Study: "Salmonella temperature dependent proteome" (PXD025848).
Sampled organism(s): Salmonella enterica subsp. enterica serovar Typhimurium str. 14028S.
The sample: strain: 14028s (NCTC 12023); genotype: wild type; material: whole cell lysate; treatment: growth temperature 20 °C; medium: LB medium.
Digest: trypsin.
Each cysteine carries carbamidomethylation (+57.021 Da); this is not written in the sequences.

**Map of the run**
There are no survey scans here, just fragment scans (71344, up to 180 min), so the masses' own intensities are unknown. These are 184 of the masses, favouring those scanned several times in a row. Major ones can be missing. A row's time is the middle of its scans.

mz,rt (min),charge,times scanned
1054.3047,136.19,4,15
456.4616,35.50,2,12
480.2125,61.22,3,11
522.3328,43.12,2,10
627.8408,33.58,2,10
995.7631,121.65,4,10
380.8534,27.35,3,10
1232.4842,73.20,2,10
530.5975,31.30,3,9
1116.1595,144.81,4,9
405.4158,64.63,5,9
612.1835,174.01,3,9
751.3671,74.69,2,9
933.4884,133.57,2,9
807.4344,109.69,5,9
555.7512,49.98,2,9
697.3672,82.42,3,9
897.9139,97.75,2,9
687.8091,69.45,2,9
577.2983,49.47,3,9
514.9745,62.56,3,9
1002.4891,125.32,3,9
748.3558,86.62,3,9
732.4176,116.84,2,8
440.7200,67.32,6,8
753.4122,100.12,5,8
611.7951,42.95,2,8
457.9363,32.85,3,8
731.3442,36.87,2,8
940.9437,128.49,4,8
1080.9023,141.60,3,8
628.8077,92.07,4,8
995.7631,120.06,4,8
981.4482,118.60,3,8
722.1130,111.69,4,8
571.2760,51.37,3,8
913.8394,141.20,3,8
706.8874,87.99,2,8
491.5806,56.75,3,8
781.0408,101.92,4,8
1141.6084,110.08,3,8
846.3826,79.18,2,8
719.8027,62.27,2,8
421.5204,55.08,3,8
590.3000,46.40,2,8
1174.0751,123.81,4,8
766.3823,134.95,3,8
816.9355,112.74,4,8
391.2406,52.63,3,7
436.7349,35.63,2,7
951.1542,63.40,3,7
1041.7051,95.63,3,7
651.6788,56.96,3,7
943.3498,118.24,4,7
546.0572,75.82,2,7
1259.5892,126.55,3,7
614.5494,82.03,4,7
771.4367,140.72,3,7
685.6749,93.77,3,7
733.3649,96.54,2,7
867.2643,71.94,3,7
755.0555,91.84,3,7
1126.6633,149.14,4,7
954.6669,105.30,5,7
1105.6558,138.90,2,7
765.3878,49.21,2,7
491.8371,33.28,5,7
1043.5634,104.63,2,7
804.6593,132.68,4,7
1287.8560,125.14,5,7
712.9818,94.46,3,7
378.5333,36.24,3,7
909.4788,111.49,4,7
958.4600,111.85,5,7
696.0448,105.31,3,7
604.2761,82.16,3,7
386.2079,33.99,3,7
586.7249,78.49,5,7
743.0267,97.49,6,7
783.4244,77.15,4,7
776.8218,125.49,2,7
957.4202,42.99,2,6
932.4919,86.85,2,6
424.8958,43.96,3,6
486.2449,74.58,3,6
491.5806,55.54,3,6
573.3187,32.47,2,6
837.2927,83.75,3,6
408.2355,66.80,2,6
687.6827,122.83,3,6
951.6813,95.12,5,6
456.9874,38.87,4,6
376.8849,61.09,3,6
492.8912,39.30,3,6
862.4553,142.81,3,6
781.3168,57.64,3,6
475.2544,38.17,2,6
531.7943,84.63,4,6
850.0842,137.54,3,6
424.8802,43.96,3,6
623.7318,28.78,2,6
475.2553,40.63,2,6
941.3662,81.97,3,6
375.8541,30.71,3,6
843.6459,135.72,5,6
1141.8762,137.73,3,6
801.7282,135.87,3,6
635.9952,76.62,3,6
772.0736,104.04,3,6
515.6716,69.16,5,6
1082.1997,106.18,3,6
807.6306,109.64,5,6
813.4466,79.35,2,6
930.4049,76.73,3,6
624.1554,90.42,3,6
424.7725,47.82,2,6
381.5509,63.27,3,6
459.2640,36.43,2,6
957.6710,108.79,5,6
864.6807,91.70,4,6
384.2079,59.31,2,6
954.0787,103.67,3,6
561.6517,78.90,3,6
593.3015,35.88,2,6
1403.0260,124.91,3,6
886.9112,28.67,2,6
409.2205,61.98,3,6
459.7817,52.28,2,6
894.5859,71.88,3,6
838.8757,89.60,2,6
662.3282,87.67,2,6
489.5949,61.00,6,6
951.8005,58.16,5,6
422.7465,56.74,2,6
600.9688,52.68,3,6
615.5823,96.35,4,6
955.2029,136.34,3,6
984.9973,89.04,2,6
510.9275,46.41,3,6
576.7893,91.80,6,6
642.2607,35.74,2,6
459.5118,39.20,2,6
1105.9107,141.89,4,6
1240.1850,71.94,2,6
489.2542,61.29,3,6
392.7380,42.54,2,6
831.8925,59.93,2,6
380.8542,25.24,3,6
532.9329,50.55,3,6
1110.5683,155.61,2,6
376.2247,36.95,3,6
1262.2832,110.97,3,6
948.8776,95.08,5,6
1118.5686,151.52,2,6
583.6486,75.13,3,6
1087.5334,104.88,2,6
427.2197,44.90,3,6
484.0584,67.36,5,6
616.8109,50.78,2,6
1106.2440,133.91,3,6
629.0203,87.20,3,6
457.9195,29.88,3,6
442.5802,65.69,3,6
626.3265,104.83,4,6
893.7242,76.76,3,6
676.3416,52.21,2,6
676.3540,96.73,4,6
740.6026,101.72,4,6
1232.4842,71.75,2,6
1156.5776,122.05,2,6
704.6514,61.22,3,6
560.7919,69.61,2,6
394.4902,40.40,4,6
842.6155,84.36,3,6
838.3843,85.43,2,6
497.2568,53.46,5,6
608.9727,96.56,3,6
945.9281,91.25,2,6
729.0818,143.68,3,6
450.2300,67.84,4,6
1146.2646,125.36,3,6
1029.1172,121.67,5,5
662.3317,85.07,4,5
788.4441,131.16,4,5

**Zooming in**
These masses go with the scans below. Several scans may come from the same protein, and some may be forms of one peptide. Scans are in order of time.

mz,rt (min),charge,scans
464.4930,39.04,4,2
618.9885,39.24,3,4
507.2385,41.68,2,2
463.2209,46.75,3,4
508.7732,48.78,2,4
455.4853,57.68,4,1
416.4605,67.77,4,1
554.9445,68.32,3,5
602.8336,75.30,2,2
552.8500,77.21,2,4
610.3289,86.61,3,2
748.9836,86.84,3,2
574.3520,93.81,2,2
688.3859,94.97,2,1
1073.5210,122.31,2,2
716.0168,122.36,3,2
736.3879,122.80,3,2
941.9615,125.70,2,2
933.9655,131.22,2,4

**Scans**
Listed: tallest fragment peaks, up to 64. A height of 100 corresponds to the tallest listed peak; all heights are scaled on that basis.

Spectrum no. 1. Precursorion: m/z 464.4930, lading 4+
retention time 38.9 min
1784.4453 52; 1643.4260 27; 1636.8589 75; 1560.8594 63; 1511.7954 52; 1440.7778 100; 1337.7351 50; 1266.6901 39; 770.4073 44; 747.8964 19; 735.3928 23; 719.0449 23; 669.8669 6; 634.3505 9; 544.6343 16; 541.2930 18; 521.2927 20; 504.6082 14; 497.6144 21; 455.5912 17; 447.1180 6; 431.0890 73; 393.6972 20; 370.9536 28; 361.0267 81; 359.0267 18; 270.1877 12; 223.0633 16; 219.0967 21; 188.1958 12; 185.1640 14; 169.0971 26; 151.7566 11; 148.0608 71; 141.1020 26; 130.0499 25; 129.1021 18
Annotated peaks: y1+ 148.0608; y2+ 219.0967; b2+ 270.1877; b9++ 541.2930; b11+ 1266.6901; b13++ 747.8964; b15+ 1636.8589; y1-H2O+ 130.0499
Putative IDs:
1) RLTERPAQEGKMPAAAE	90%

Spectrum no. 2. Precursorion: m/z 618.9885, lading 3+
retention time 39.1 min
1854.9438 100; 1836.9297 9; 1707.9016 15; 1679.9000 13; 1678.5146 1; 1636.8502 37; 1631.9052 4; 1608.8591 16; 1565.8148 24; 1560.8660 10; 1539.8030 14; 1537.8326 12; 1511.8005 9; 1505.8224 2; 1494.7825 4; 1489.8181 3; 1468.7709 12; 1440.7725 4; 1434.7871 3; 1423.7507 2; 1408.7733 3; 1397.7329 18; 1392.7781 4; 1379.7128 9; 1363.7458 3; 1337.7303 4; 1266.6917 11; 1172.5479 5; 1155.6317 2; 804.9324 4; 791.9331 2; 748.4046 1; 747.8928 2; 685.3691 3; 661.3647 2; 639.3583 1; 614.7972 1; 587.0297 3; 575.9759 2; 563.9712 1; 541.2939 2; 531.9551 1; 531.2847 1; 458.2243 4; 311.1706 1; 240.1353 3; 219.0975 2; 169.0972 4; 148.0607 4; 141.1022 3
The same neutral mass as scan 1, at another charge and at about the same time. The peaks in common include scan 1's b9++, b11+, b13++, b15+, y1+ and y2+.
Annotated peaks: y1+ 148.0607; y2+ 219.0975; y5+ 458.2243; b9++ 541.2939; b11+ 1266.6917; b12+ 1397.7329; b13+ 1494.7825; b13++ 747.8928; b14+ 1565.8148; b15+ 1636.8502; b16+ 1707.9016; b5-NH3+ 639.3583; b12-H2O+ 1379.7128; a14+ 1537.8326; a15+ 1608.8591; a16+ 1679.9000; p+ 1854.9438; int. PAA 240.1353; int. PAAA 311.1706
Putative IDs:
1) RLTERPAQEGKMPAAAE	90%

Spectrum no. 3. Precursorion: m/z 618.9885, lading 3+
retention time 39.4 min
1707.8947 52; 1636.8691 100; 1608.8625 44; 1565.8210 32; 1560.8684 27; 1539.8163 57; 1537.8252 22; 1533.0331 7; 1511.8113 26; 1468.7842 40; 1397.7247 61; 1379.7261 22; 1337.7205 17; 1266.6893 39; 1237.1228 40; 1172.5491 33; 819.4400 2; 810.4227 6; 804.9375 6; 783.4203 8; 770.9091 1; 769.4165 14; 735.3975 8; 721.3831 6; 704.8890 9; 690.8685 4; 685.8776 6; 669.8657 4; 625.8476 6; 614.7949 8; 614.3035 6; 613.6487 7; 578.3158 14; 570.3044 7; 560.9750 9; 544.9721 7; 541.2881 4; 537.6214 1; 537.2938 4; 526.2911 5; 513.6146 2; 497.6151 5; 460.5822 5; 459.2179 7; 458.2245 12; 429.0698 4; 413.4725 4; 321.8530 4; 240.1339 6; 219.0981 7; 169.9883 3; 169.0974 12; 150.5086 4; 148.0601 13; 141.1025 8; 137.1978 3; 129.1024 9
The same precursor as scan 2 and at about the same time. Recurring here: scan 2's b11+, b12+, b14+, b15+, b16+, y1+, y2+ and y5+.
Annotated peaks: y1+ 148.0601; y2+ 219.0981; y5+ 458.2245; b9++ 541.2881; b11+ 1266.6893; b12+ 1397.7247; b14+ 1565.8210; b14++ 783.4203; b15+ 1636.8691; b16+ 1707.8947; b12-H2O+ 1379.7261; b15-NH3++ 810.4227; a14+ 1537.8252; a15+ 1608.8625; int. PA-CO 141.1025; int. PA 169.0974; int. PAA 240.1339
Putative IDs:
1) RLTERPAQEGKMPAAAE	90%

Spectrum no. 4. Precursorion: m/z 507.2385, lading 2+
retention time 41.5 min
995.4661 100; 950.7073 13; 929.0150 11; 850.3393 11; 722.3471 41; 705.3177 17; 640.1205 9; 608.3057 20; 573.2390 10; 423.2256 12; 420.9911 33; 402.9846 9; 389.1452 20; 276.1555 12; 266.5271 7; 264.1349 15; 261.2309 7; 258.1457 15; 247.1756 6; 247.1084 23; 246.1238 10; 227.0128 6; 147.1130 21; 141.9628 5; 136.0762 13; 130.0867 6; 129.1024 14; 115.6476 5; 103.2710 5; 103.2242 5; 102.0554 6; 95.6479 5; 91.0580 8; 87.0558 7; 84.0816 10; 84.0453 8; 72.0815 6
Annotated peaks: y1+ 147.1130; y2+ 276.1555; y3+ 423.2256; y5+ 608.3057; y6+ 722.3471; y1-H2O+ 129.1024; y1-NH3+ 130.0867; y2-H2O+ 258.1457; y6-NH3+ 705.3177; b3-NH3+ 389.1452; b5-H2O+ 573.2390; b7-NH3+ 850.3393; a2+ 264.1349; imm E-H2O 84.0453; imm K-NH3 84.0816; imm N 87.0558; imm E 102.0554; imm Y 136.0762
Putative IDs:
1) QYNANFEK	99%

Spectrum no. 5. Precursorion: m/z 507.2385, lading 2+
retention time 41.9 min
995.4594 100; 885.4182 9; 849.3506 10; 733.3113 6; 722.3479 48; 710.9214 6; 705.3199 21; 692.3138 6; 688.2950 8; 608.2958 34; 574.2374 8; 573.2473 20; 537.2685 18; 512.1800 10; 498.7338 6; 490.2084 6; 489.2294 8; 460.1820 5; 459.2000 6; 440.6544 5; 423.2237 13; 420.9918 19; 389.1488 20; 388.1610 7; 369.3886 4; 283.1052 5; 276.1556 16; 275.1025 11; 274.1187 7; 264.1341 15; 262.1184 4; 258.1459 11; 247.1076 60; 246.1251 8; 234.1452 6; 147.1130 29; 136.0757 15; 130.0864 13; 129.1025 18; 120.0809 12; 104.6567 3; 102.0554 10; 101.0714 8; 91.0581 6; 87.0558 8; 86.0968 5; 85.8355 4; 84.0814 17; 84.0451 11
Same precursor as scan 4 and at about the same time. Shared peaks include that scan's y1+, y2+, y3+ and y6+.
Annotated peaks: y1+ 147.1130; y2+ 276.1556; y3+ 423.2237; y4+ 537.2685; y6+ 722.3479; y7+ 885.4182; y1-H2O+ 129.1025; y1-NH3+ 130.0864; y2-H2O+ 258.1459; y6-NH3+ 705.3199; b2-H2O+ 274.1187; b2-NH3+ 275.1025; b3-H2O+ 388.1610; b3-NH3+ 389.1488; b4-H2O+ 459.2000; b4-NH3+ 460.1820; b5-H2O+ 573.2473; b7-H2O+ 849.3506; a1+ 101.0714; a2+ 264.1341; int. NF 262.1184; imm E-H2O 84.0451; imm K-NH3 84.0814; imm N 87.0558; imm E 102.0554; imm F 120.0809; imm Y 136.0757
Putative IDs:
1) QYNANFEK	99%

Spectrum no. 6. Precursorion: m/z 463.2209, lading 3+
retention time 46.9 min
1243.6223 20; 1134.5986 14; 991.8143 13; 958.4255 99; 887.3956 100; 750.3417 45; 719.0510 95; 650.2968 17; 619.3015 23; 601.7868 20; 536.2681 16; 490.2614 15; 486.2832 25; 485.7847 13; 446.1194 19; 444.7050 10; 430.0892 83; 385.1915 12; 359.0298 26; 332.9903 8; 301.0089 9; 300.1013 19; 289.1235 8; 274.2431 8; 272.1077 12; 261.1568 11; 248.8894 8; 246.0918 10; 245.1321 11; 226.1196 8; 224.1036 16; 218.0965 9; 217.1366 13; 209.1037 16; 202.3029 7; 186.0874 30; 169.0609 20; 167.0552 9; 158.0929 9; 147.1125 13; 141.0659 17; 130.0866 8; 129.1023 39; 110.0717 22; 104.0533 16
Annotated peaks: y1+ 147.1125; y2+ 261.1568; y4+ 490.2614; y5+ 619.3015; y6+ 750.3417; y7+ 887.3956; y8+ 958.4255; y9++ 536.2681; y10++ 601.7868; b2+ 186.0874; y1-H2O+ 129.1023; y1-NH3+ 130.0866; y11-NH3++ 650.2968; b2-NH3+ 169.0609; b3-NH3+ 300.1013; a2+ 158.0929; int. AH 209.1037; int. ML-CO 217.1366; int. NM-CO 218.0965; int. ML 245.1321; int. NM 246.0918; imm M 104.0533; imm H 110.0717
Putative IDs:
1) ANMLAHMETQNK	99%

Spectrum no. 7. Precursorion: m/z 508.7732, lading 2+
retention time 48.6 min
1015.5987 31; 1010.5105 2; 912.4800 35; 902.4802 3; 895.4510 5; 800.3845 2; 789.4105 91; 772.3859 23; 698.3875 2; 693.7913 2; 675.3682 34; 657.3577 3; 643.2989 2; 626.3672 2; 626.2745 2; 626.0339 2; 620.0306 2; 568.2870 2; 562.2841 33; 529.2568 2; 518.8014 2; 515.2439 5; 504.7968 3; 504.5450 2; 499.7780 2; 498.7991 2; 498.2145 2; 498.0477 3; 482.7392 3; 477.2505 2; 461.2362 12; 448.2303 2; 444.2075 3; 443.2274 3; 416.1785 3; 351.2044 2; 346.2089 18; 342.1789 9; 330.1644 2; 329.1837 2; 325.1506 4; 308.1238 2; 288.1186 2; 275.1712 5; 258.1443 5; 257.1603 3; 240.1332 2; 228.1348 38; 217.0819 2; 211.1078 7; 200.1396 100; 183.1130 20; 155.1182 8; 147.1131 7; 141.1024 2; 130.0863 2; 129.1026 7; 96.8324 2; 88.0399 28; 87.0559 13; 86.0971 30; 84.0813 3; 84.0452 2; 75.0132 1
Annotated peaks: y1+ 147.1131; y2+ 275.1712; y3+ 346.2089; y4+ 461.2362; y5+ 562.2841; y6+ 675.3682; y7+ 789.4105; b2+ 228.1348; b3+ 342.1789; y1-H2O+ 129.1026; y1-NH3+ 130.0863; y2-H2O+ 257.1603; y2-NH3+ 258.1443; y3-NH3+ 329.1837; y4-H2O+ 443.2274; y4-NH3+ 444.2075; y6-H2O+ 657.3577; y7-NH3+ 772.3859; b2-NH3+ 211.1078; b3-NH3+ 325.1506; a1+ 87.0559; a2+ 200.1396; int. TD 217.0819; int. TDA 288.1186; int. LTD 330.1644; int. TDAQ 416.1785; imm Q-NH3 84.0452; imm K-NH3 84.0813; imm L/I 86.0971; imm D 88.0399
Putative IDs:
1) NLNLTDAQK	99%

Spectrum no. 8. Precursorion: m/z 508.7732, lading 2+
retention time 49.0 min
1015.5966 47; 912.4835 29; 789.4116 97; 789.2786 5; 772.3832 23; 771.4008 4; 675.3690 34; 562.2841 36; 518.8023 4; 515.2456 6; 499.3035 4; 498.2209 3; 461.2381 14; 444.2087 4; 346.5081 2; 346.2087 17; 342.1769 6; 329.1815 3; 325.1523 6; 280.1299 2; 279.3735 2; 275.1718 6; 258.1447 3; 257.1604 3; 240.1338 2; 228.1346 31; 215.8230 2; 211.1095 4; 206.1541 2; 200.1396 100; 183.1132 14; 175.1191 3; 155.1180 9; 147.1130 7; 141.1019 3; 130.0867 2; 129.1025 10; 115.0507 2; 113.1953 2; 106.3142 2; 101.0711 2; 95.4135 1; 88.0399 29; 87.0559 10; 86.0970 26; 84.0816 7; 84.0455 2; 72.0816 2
The same precursor as scan 7 and at about the same time. Shared peaks include that scan's b3+, y1+, y2+, y3+, y4+, y5+, y6+ and y7+.
Annotated peaks: y1+ 147.1130; y2+ 275.1718; y3+ 346.2087; y4+ 461.2381; y5+ 562.2841; y6+ 675.3690; y7+ 789.4116; b2+ 228.1346; b3+ 342.1769; y1-H2O+ 129.1025; y1-NH3+ 130.0867; y2-H2O+ 257.1604; y2-NH3+ 258.1447; y3-NH3+ 329.1815; y4-NH3+ 444.2087; y7-H2O+ 771.4008; y7-NH3+ 772.3832; b2-NH3+ 211.1095; b3-NH3+ 325.1523; a1+ 87.0559; a2+ 200.1396; imm Q-NH3 84.0455; imm K-NH3 84.0816; imm L/I 86.0970; imm D 88.0399; imm Q 101.0711
Putative IDs:
1) NLNLTDAQK	99%

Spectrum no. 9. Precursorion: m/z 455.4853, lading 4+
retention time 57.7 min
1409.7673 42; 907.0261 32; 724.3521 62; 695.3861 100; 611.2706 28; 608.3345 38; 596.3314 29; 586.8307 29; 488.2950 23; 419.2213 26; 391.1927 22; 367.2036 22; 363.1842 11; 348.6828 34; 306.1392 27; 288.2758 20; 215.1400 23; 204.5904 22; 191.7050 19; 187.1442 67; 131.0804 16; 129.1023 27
Annotated peaks: y5+ 608.3345; b5+ 611.2706; b5++ 306.1392; b6+ 724.3521; b7++ 419.2213; y1-H2O+ 129.1023; int. FDK 391.1927
Putative IDs:
1) RAMHDIIASDTFDKAK	90%

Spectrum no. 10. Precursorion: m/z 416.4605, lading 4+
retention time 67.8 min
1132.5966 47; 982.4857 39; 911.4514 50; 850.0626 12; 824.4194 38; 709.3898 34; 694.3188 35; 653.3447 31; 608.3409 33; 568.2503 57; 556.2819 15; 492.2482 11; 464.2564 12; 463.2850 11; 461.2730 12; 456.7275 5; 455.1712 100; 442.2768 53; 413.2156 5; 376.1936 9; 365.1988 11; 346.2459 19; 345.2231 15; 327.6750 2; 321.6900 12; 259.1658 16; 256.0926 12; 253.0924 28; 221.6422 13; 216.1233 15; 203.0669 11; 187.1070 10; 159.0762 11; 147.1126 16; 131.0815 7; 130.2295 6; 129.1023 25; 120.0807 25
Against scan 9, this peptide measures about 156.10 Da lighter. Shared peaks include that scan's y5+. Moved by the same mass: scan 9's b5+ to 455.1712 (b4+ here), b6+ to 568.2503 (b5+ here).
Annotated peaks: y1+ 147.1126; y3+ 346.2459; y4+ 461.2730; y5+ 608.3409; y6+ 709.3898; y7+ 824.4194; y8+ 911.4514; y9+ 982.4857; b4+ 455.1712; b5+ 568.2503; y1-H2O+ 129.1023; y12-H2O++ 653.3447; int. AS-CO 131.0815; int. AS 159.0762; int. SD 203.0669; int. HD 253.0924; int. TFDK 492.2482; imm F 120.0807
Putative IDs:
1) AMHDIIASDTFDKAK	99%

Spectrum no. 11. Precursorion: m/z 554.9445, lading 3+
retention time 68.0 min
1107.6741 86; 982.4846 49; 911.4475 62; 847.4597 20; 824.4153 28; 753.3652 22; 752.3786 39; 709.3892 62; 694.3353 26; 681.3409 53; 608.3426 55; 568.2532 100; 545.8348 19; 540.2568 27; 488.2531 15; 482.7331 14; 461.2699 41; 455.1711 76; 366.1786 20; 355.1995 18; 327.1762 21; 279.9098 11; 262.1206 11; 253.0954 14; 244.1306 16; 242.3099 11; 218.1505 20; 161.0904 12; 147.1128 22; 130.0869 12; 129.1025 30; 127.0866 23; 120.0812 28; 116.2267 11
Same neutral mass as scan 10, in a different charge state and at about the same time. Recurring here: that scan's b5+, y1+, y4+, y5+, y6+, y7+, y8+ and y9+.
Annotated peaks: y1+ 147.1128; y2+ 218.1505; y4+ 461.2699; y5+ 608.3426; y6+ 709.3892; y6++ 355.1995; y7+ 824.4153; y8+ 911.4475; y9+ 982.4846; b4+ 455.1711; b5+ 568.2532; b6+ 681.3409; b7+ 752.3786; y1-H2O+ 129.1025; y1-NH3+ 130.0869; a5+ 540.2568; int. DK 244.1306; int. HD 253.0954; int. HDI 366.1786; imm F 120.0812
Putative IDs:
1) AMHDIIASDTFDKAK	99%

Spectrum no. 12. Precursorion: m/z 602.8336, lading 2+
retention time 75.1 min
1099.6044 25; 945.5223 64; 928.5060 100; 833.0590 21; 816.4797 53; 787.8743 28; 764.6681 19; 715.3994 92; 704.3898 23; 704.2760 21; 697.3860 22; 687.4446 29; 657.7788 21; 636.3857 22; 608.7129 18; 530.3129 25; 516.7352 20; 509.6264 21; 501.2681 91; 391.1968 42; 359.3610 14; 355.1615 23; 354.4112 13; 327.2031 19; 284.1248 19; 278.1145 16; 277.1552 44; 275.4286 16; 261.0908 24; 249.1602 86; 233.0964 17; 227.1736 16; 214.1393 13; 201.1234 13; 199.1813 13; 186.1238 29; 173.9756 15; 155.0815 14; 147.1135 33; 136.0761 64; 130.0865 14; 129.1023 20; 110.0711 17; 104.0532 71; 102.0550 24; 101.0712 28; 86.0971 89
Annotated peaks: y1+ 147.1135; y4+ 501.2681; y6+ 715.3994; y8+ 928.5060; b2+ 277.1552; b3+ 391.1968; b6+ 704.3898; y1-H2O+ 129.1023; y1-NH3+ 130.0865; y6-H2O+ 697.3860; a2+ 249.1602; int. YN 278.1145; int. NVL 327.2031; int. PEQ 355.1615; imm L/I 86.0971; imm Q 101.0712; imm E 102.0550; imm Y 136.0761
Putative IDs:
1) IYNVLTPEQK	99%

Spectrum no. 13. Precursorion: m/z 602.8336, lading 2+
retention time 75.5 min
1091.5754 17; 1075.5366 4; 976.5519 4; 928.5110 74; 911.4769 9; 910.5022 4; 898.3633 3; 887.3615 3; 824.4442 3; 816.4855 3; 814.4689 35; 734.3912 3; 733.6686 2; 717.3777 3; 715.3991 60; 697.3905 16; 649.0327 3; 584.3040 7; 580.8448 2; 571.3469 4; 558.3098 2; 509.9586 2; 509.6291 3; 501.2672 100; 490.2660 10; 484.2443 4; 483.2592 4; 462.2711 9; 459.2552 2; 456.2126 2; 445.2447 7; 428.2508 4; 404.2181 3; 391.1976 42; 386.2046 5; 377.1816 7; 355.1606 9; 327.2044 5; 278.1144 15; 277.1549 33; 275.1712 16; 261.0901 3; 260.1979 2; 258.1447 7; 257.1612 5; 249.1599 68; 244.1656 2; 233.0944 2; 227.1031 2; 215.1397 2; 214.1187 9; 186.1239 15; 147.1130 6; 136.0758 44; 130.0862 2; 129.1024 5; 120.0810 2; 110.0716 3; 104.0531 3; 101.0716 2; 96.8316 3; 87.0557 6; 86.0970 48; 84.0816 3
Same precursor as scan 12 and at about the same time. Shared peaks include that scan's b2+, b3+, y1+, y4+, y6+ and y8+.
Annotated peaks: y1+ 147.1130; y2+ 275.1712; y3+ 404.2181; y4+ 501.2672; y6+ 715.3991; y7+ 814.4689; y8+ 928.5110; y9+ 1091.5754; b2+ 277.1549; b3+ 391.1976; b4+ 490.2660; y1-H2O+ 129.1024; y1-NH3+ 130.0862; y2-H2O+ 257.1612; y2-NH3+ 258.1447; y3-H2O+ 386.2046; y4-H2O+ 483.2592; y4-NH3+ 484.2443; y5-H2O+ 584.3040; y6-H2O+ 697.3905; y8-H2O+ 910.5022; y8-NH3+ 911.4769; a2+ 249.1599; a4+ 462.2711; int. NV-CO 186.1239; int. NV 214.1187; int. LT 215.1397; int. PE 227.1031; int. YN 278.1144; int. NVL 327.2044; int. PEQ 355.1606; int. YNV 377.1816; int. NVLT 428.2508; int. TPEQ 456.2126; imm K-NH3 84.0816; imm L/I 86.0970; imm N 87.0557; imm Q 101.0716; imm Y 136.0758
Putative IDs:
1) IYNVLTPEQK	99%

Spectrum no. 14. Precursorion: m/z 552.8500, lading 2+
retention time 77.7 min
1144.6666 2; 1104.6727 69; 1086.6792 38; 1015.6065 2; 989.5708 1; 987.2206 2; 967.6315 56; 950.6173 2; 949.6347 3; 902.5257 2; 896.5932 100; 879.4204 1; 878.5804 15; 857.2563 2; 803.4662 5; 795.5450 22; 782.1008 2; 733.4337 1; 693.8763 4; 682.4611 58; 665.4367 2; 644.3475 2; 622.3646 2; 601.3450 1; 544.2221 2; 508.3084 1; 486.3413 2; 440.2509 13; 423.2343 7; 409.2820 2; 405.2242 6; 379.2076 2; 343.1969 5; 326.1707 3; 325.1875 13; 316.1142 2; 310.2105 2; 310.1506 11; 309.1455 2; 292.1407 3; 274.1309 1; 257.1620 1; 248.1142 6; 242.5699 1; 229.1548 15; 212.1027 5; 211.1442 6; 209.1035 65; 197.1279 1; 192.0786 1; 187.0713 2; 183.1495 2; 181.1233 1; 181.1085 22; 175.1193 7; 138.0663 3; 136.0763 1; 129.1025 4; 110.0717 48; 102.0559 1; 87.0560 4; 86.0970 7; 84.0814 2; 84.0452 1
Annotated peaks: y1+ 175.1193; y4+ 486.3413; y6+ 682.4611; y7+ 795.5450; y8+ 896.5932; y9+ 967.6315; b2+ 209.1035; b3+ 310.1506; b4+ 423.2343; y2-NH3+ 257.1620; y6-NH3+ 665.4367; y8-H2O+ 878.5804; b3-H2O+ 292.1407; b4-H2O+ 405.2242; b6-H2O+ 601.3450; a2+ 181.1085; int. LP-CO 183.1495; int. PV 197.1279; int. LP 211.1442; int. LPV 310.2105; int. PVLV 409.2820; imm L/I 86.0970; imm H 110.0717
Putative IDs:
1) HATLPVLVVR	99%

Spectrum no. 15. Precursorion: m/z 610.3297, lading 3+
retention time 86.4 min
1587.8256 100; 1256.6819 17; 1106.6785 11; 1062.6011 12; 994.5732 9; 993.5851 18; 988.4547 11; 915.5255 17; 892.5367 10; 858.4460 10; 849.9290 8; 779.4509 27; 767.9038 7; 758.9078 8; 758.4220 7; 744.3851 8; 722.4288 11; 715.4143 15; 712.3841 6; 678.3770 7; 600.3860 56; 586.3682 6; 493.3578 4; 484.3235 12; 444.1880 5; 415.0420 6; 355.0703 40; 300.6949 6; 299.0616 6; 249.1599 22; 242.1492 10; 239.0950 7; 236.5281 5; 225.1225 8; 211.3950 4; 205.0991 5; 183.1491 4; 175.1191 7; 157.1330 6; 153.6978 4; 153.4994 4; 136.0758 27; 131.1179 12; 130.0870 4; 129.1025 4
Annotated peaks: y5+ 600.3860; y5++ 300.6949; y6+ 715.4143; y8+ 915.5255; y9+ 1062.6011; y11+ 1256.6819; y12++ 678.3770; y14+ 1587.8256; y15++ 858.4460; b2+ 242.1492; y1-H2O+ 129.1025; y1-NH3+ 130.0870; y15-NH3++ 849.9290; b2-NH3+ 225.1225
Putative IDs:
1) LQTMVGHFSIDPSRIK	99%
Looks chimeric with: IYEDNSLTIGHTPLVR, 3+, precursor 609.99. Ions: y1+ 175.1191; y4+ 484.3235; y6+ 722.4288; y7+ 779.4509; y8+ 892.5367; y9+ 993.5851

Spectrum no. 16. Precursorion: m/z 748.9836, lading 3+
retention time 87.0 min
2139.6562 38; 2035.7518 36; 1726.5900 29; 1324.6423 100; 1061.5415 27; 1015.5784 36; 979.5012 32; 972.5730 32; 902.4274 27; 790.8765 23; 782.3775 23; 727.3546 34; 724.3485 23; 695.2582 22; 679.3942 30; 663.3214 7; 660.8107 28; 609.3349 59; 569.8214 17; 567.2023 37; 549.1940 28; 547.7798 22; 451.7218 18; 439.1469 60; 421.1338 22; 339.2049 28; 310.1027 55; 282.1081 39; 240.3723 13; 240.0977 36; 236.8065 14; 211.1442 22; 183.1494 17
Annotated peaks: none
Putative IDs: none found

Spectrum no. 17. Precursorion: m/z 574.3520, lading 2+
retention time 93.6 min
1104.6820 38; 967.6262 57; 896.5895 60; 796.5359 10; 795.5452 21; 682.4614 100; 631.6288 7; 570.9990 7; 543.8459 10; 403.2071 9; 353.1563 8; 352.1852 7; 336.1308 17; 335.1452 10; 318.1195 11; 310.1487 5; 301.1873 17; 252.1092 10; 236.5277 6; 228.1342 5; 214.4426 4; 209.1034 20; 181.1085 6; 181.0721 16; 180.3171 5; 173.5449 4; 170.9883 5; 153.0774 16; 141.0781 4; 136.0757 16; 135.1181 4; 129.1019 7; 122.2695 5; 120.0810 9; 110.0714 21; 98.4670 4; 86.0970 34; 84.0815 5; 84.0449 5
Annotated peaks: y6+ 682.4614; y7+ 795.5452; y8+ 896.5895; y9+ 967.6262; b1+ 181.0721; b2+ 252.1092; b3+ 353.1563; b3-H2O+ 335.1452; a1+ 153.0774; imm L/I 86.0970; imm H 110.0714
Putative IDs:
1) [+43.0058]-HATLPVLVVR	40%
2) another sequence or form	60%

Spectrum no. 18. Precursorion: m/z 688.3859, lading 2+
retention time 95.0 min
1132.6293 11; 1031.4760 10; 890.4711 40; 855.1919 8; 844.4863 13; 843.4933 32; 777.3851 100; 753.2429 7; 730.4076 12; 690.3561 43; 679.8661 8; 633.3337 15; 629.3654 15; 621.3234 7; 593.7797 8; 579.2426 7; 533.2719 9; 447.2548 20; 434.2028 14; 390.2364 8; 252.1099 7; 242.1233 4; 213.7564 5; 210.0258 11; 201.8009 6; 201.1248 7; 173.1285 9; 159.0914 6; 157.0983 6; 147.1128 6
Annotated peaks: y1+ 147.1128; y5+ 629.3654; y6+ 730.4076; y7+ 843.4933; b1+ 157.0983; b3+ 434.2028; b4+ 533.2719; p-NH3++ 679.8661
Putative IDs:
1) [+43.0058]-IYNVLTPEQKK	90%

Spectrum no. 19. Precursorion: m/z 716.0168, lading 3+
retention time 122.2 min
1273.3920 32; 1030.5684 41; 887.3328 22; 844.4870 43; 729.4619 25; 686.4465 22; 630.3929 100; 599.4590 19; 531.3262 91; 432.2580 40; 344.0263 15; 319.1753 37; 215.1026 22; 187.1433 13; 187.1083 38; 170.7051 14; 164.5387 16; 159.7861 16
Annotated peaks: y3+ 319.1753; y4+ 432.2580; y5+ 531.3262; y6+ 630.3929; y7+ 729.4619; y8+ 844.4870; y10+ 1030.5684; b2+ 215.1026; a2+ 187.1083
Putative IDs:
1) DVVNEMGEELDADVVVIGSR	90%

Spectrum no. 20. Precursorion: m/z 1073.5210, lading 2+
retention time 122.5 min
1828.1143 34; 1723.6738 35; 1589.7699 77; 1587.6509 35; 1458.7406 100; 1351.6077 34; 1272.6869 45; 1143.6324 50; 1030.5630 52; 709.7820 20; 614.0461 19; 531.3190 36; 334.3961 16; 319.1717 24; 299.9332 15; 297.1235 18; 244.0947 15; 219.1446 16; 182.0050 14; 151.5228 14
Same neutral mass as scan 19, in a different charge state and at about the same time. The peaks in common include scan 19's y3+, y5+ and y10+.
Annotated peaks: y3+ 319.1717; y5+ 531.3190; y10+ 1030.5630; y11+ 1143.6324; y12+ 1272.6869; y14+ 1458.7406; y15+ 1589.7699; int. NE 244.0947
Putative IDs:
1) DVVNEMGEELDADVVVIGSR	90%

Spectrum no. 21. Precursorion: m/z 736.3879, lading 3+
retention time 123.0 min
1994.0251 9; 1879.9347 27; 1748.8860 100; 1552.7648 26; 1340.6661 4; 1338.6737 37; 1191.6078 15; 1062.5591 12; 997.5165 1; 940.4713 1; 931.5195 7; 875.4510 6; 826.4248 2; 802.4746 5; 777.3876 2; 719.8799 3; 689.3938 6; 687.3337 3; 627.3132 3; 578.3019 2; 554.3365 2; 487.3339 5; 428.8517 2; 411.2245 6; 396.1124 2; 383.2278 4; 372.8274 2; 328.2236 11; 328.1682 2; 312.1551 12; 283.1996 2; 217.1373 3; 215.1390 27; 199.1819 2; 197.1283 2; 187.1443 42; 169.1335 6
Annotated peaks: y4+ 487.3339; y6+ 689.3938; y7+ 802.4746; y8+ 931.5195; y9+ 1062.5591; y10+ 1191.6078; y11+ 1338.6737; y13+ 1552.7648; y14++ 826.4248; y15+ 1748.8860; y16+ 1879.9347; y16++ 940.4713; y16+++ 627.3132; b2+ 215.1390; b3+ 328.2236; b2-H2O+ 197.1283; a2+ 187.1443; int. PVD 312.1551; int. MPV 328.1682; int. PVDV 411.2245; int. PVDVFE 687.3337
Putative IDs:
1) TIIMPVDVFEMELSDKAIR	99%

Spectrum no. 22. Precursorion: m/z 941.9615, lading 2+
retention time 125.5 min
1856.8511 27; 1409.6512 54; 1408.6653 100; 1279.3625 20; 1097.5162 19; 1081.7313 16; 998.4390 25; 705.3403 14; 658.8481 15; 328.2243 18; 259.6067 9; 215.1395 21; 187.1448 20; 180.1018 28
Annotated peaks: y8+ 998.4390; y9+ 1097.5162; y12+ 1408.6653; b2+ 215.1395; b3+ 328.2243; a2+ 187.1448
Putative IDs:
1) TIIM[+15.9949]PVDVFEMELSDK	90%

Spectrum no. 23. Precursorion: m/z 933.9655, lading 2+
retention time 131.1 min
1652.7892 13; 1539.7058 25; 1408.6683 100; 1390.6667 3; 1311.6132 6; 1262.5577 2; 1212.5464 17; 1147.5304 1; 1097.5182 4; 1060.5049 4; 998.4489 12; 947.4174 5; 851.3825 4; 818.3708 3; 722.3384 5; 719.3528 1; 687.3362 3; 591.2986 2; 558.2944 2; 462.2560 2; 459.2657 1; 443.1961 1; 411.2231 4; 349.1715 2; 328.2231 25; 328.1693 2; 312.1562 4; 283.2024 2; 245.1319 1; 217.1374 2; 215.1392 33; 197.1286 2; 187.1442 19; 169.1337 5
Against scan 22, this peptide measures about 15.99 Da lighter. Shared peaks include scan 22's b2+, b3+, y8+, y9+ and y12+.
Annotated peaks: y3+ 349.1715; y4+ 462.2560; y5+ 591.2986; y6+ 722.3384; y7+ 851.3825; y8+ 998.4489; y9+ 1097.5182; y10+ 1212.5464; y11+ 1311.6132; y12+ 1408.6683; y13+ 1539.7058; y14+ 1652.7892; b2+ 215.1392; b3+ 328.2231; b4+ 459.2657; y12-H2O+ 1390.6667; b2-H2O+ 197.1286; a2+ 187.1442; int. IM-CO 217.1374; int. IM 245.1319; int. PVD 312.1562; int. MPV 328.1693; int. PVDV 411.2231; int. MPVD 443.1961; int. PVDVF 558.2944; int. PVDVFE 687.3362
Putative IDs:
1) TIIMPVDVFEMELSDK	99%

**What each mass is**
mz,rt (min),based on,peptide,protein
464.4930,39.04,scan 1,RLTERPAQEGKMPAAAE,spy
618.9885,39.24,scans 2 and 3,RLTERPAQEGKMPAAAE,spy
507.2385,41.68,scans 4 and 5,QYNANFEK,spy
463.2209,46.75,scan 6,ANMLAHMETQNK,spy
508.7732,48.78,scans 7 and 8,NLNLTDAQK,spy
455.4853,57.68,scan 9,RAMHDIIASDTFDKAK,spy
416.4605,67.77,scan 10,AMHDIIASDTFDKAK,spy
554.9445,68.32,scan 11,AMHDIIASDTFDKAK,spy
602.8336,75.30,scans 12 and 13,IYNVLTPEQK,spy
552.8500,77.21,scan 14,HATLPVLVVR,uspG
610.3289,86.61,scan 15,LQTMVGHFSIDPSRIK,uspG
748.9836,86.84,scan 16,unknown,-
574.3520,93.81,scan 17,[+43.0058]-HATLPVLVVR (only a guess),"uspG, if the peptide is right"
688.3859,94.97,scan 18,[+43.0058]-IYNVLTPEQKK,spy
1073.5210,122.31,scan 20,DVVNEMGEELDADVVVIGSR,uspG
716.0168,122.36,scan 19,DVVNEMGEELDADVVVIGSR,uspG
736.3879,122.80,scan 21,TIIMPVDVFEMELSDKAIR,uspG
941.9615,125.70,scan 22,TIIM[+15.9949]PVDVFEMELSDK,uspG
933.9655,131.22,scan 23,TIIMPVDVFEMELSDK,uspG

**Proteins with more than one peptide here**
- Scans 1, 2, 3, 4, 5, 6, 7, 8, 9, 10, 11, 12, 13 and 18: 8 peptides of Periplasmic chaperone Spy (spy, A0A0F6B0P0). These scans cover residues 54-62, 85-100 and 114-161 of its 161 residues.
- Scans 14, 15, 19, 20, 21, 22 and 23: 5 peptides of Universal stress protein G (uspG, P67093). These scans cover residues 4-22, 70-85, 95-114 and 133-142 of its 142 residues. Scan 17 may belong here too.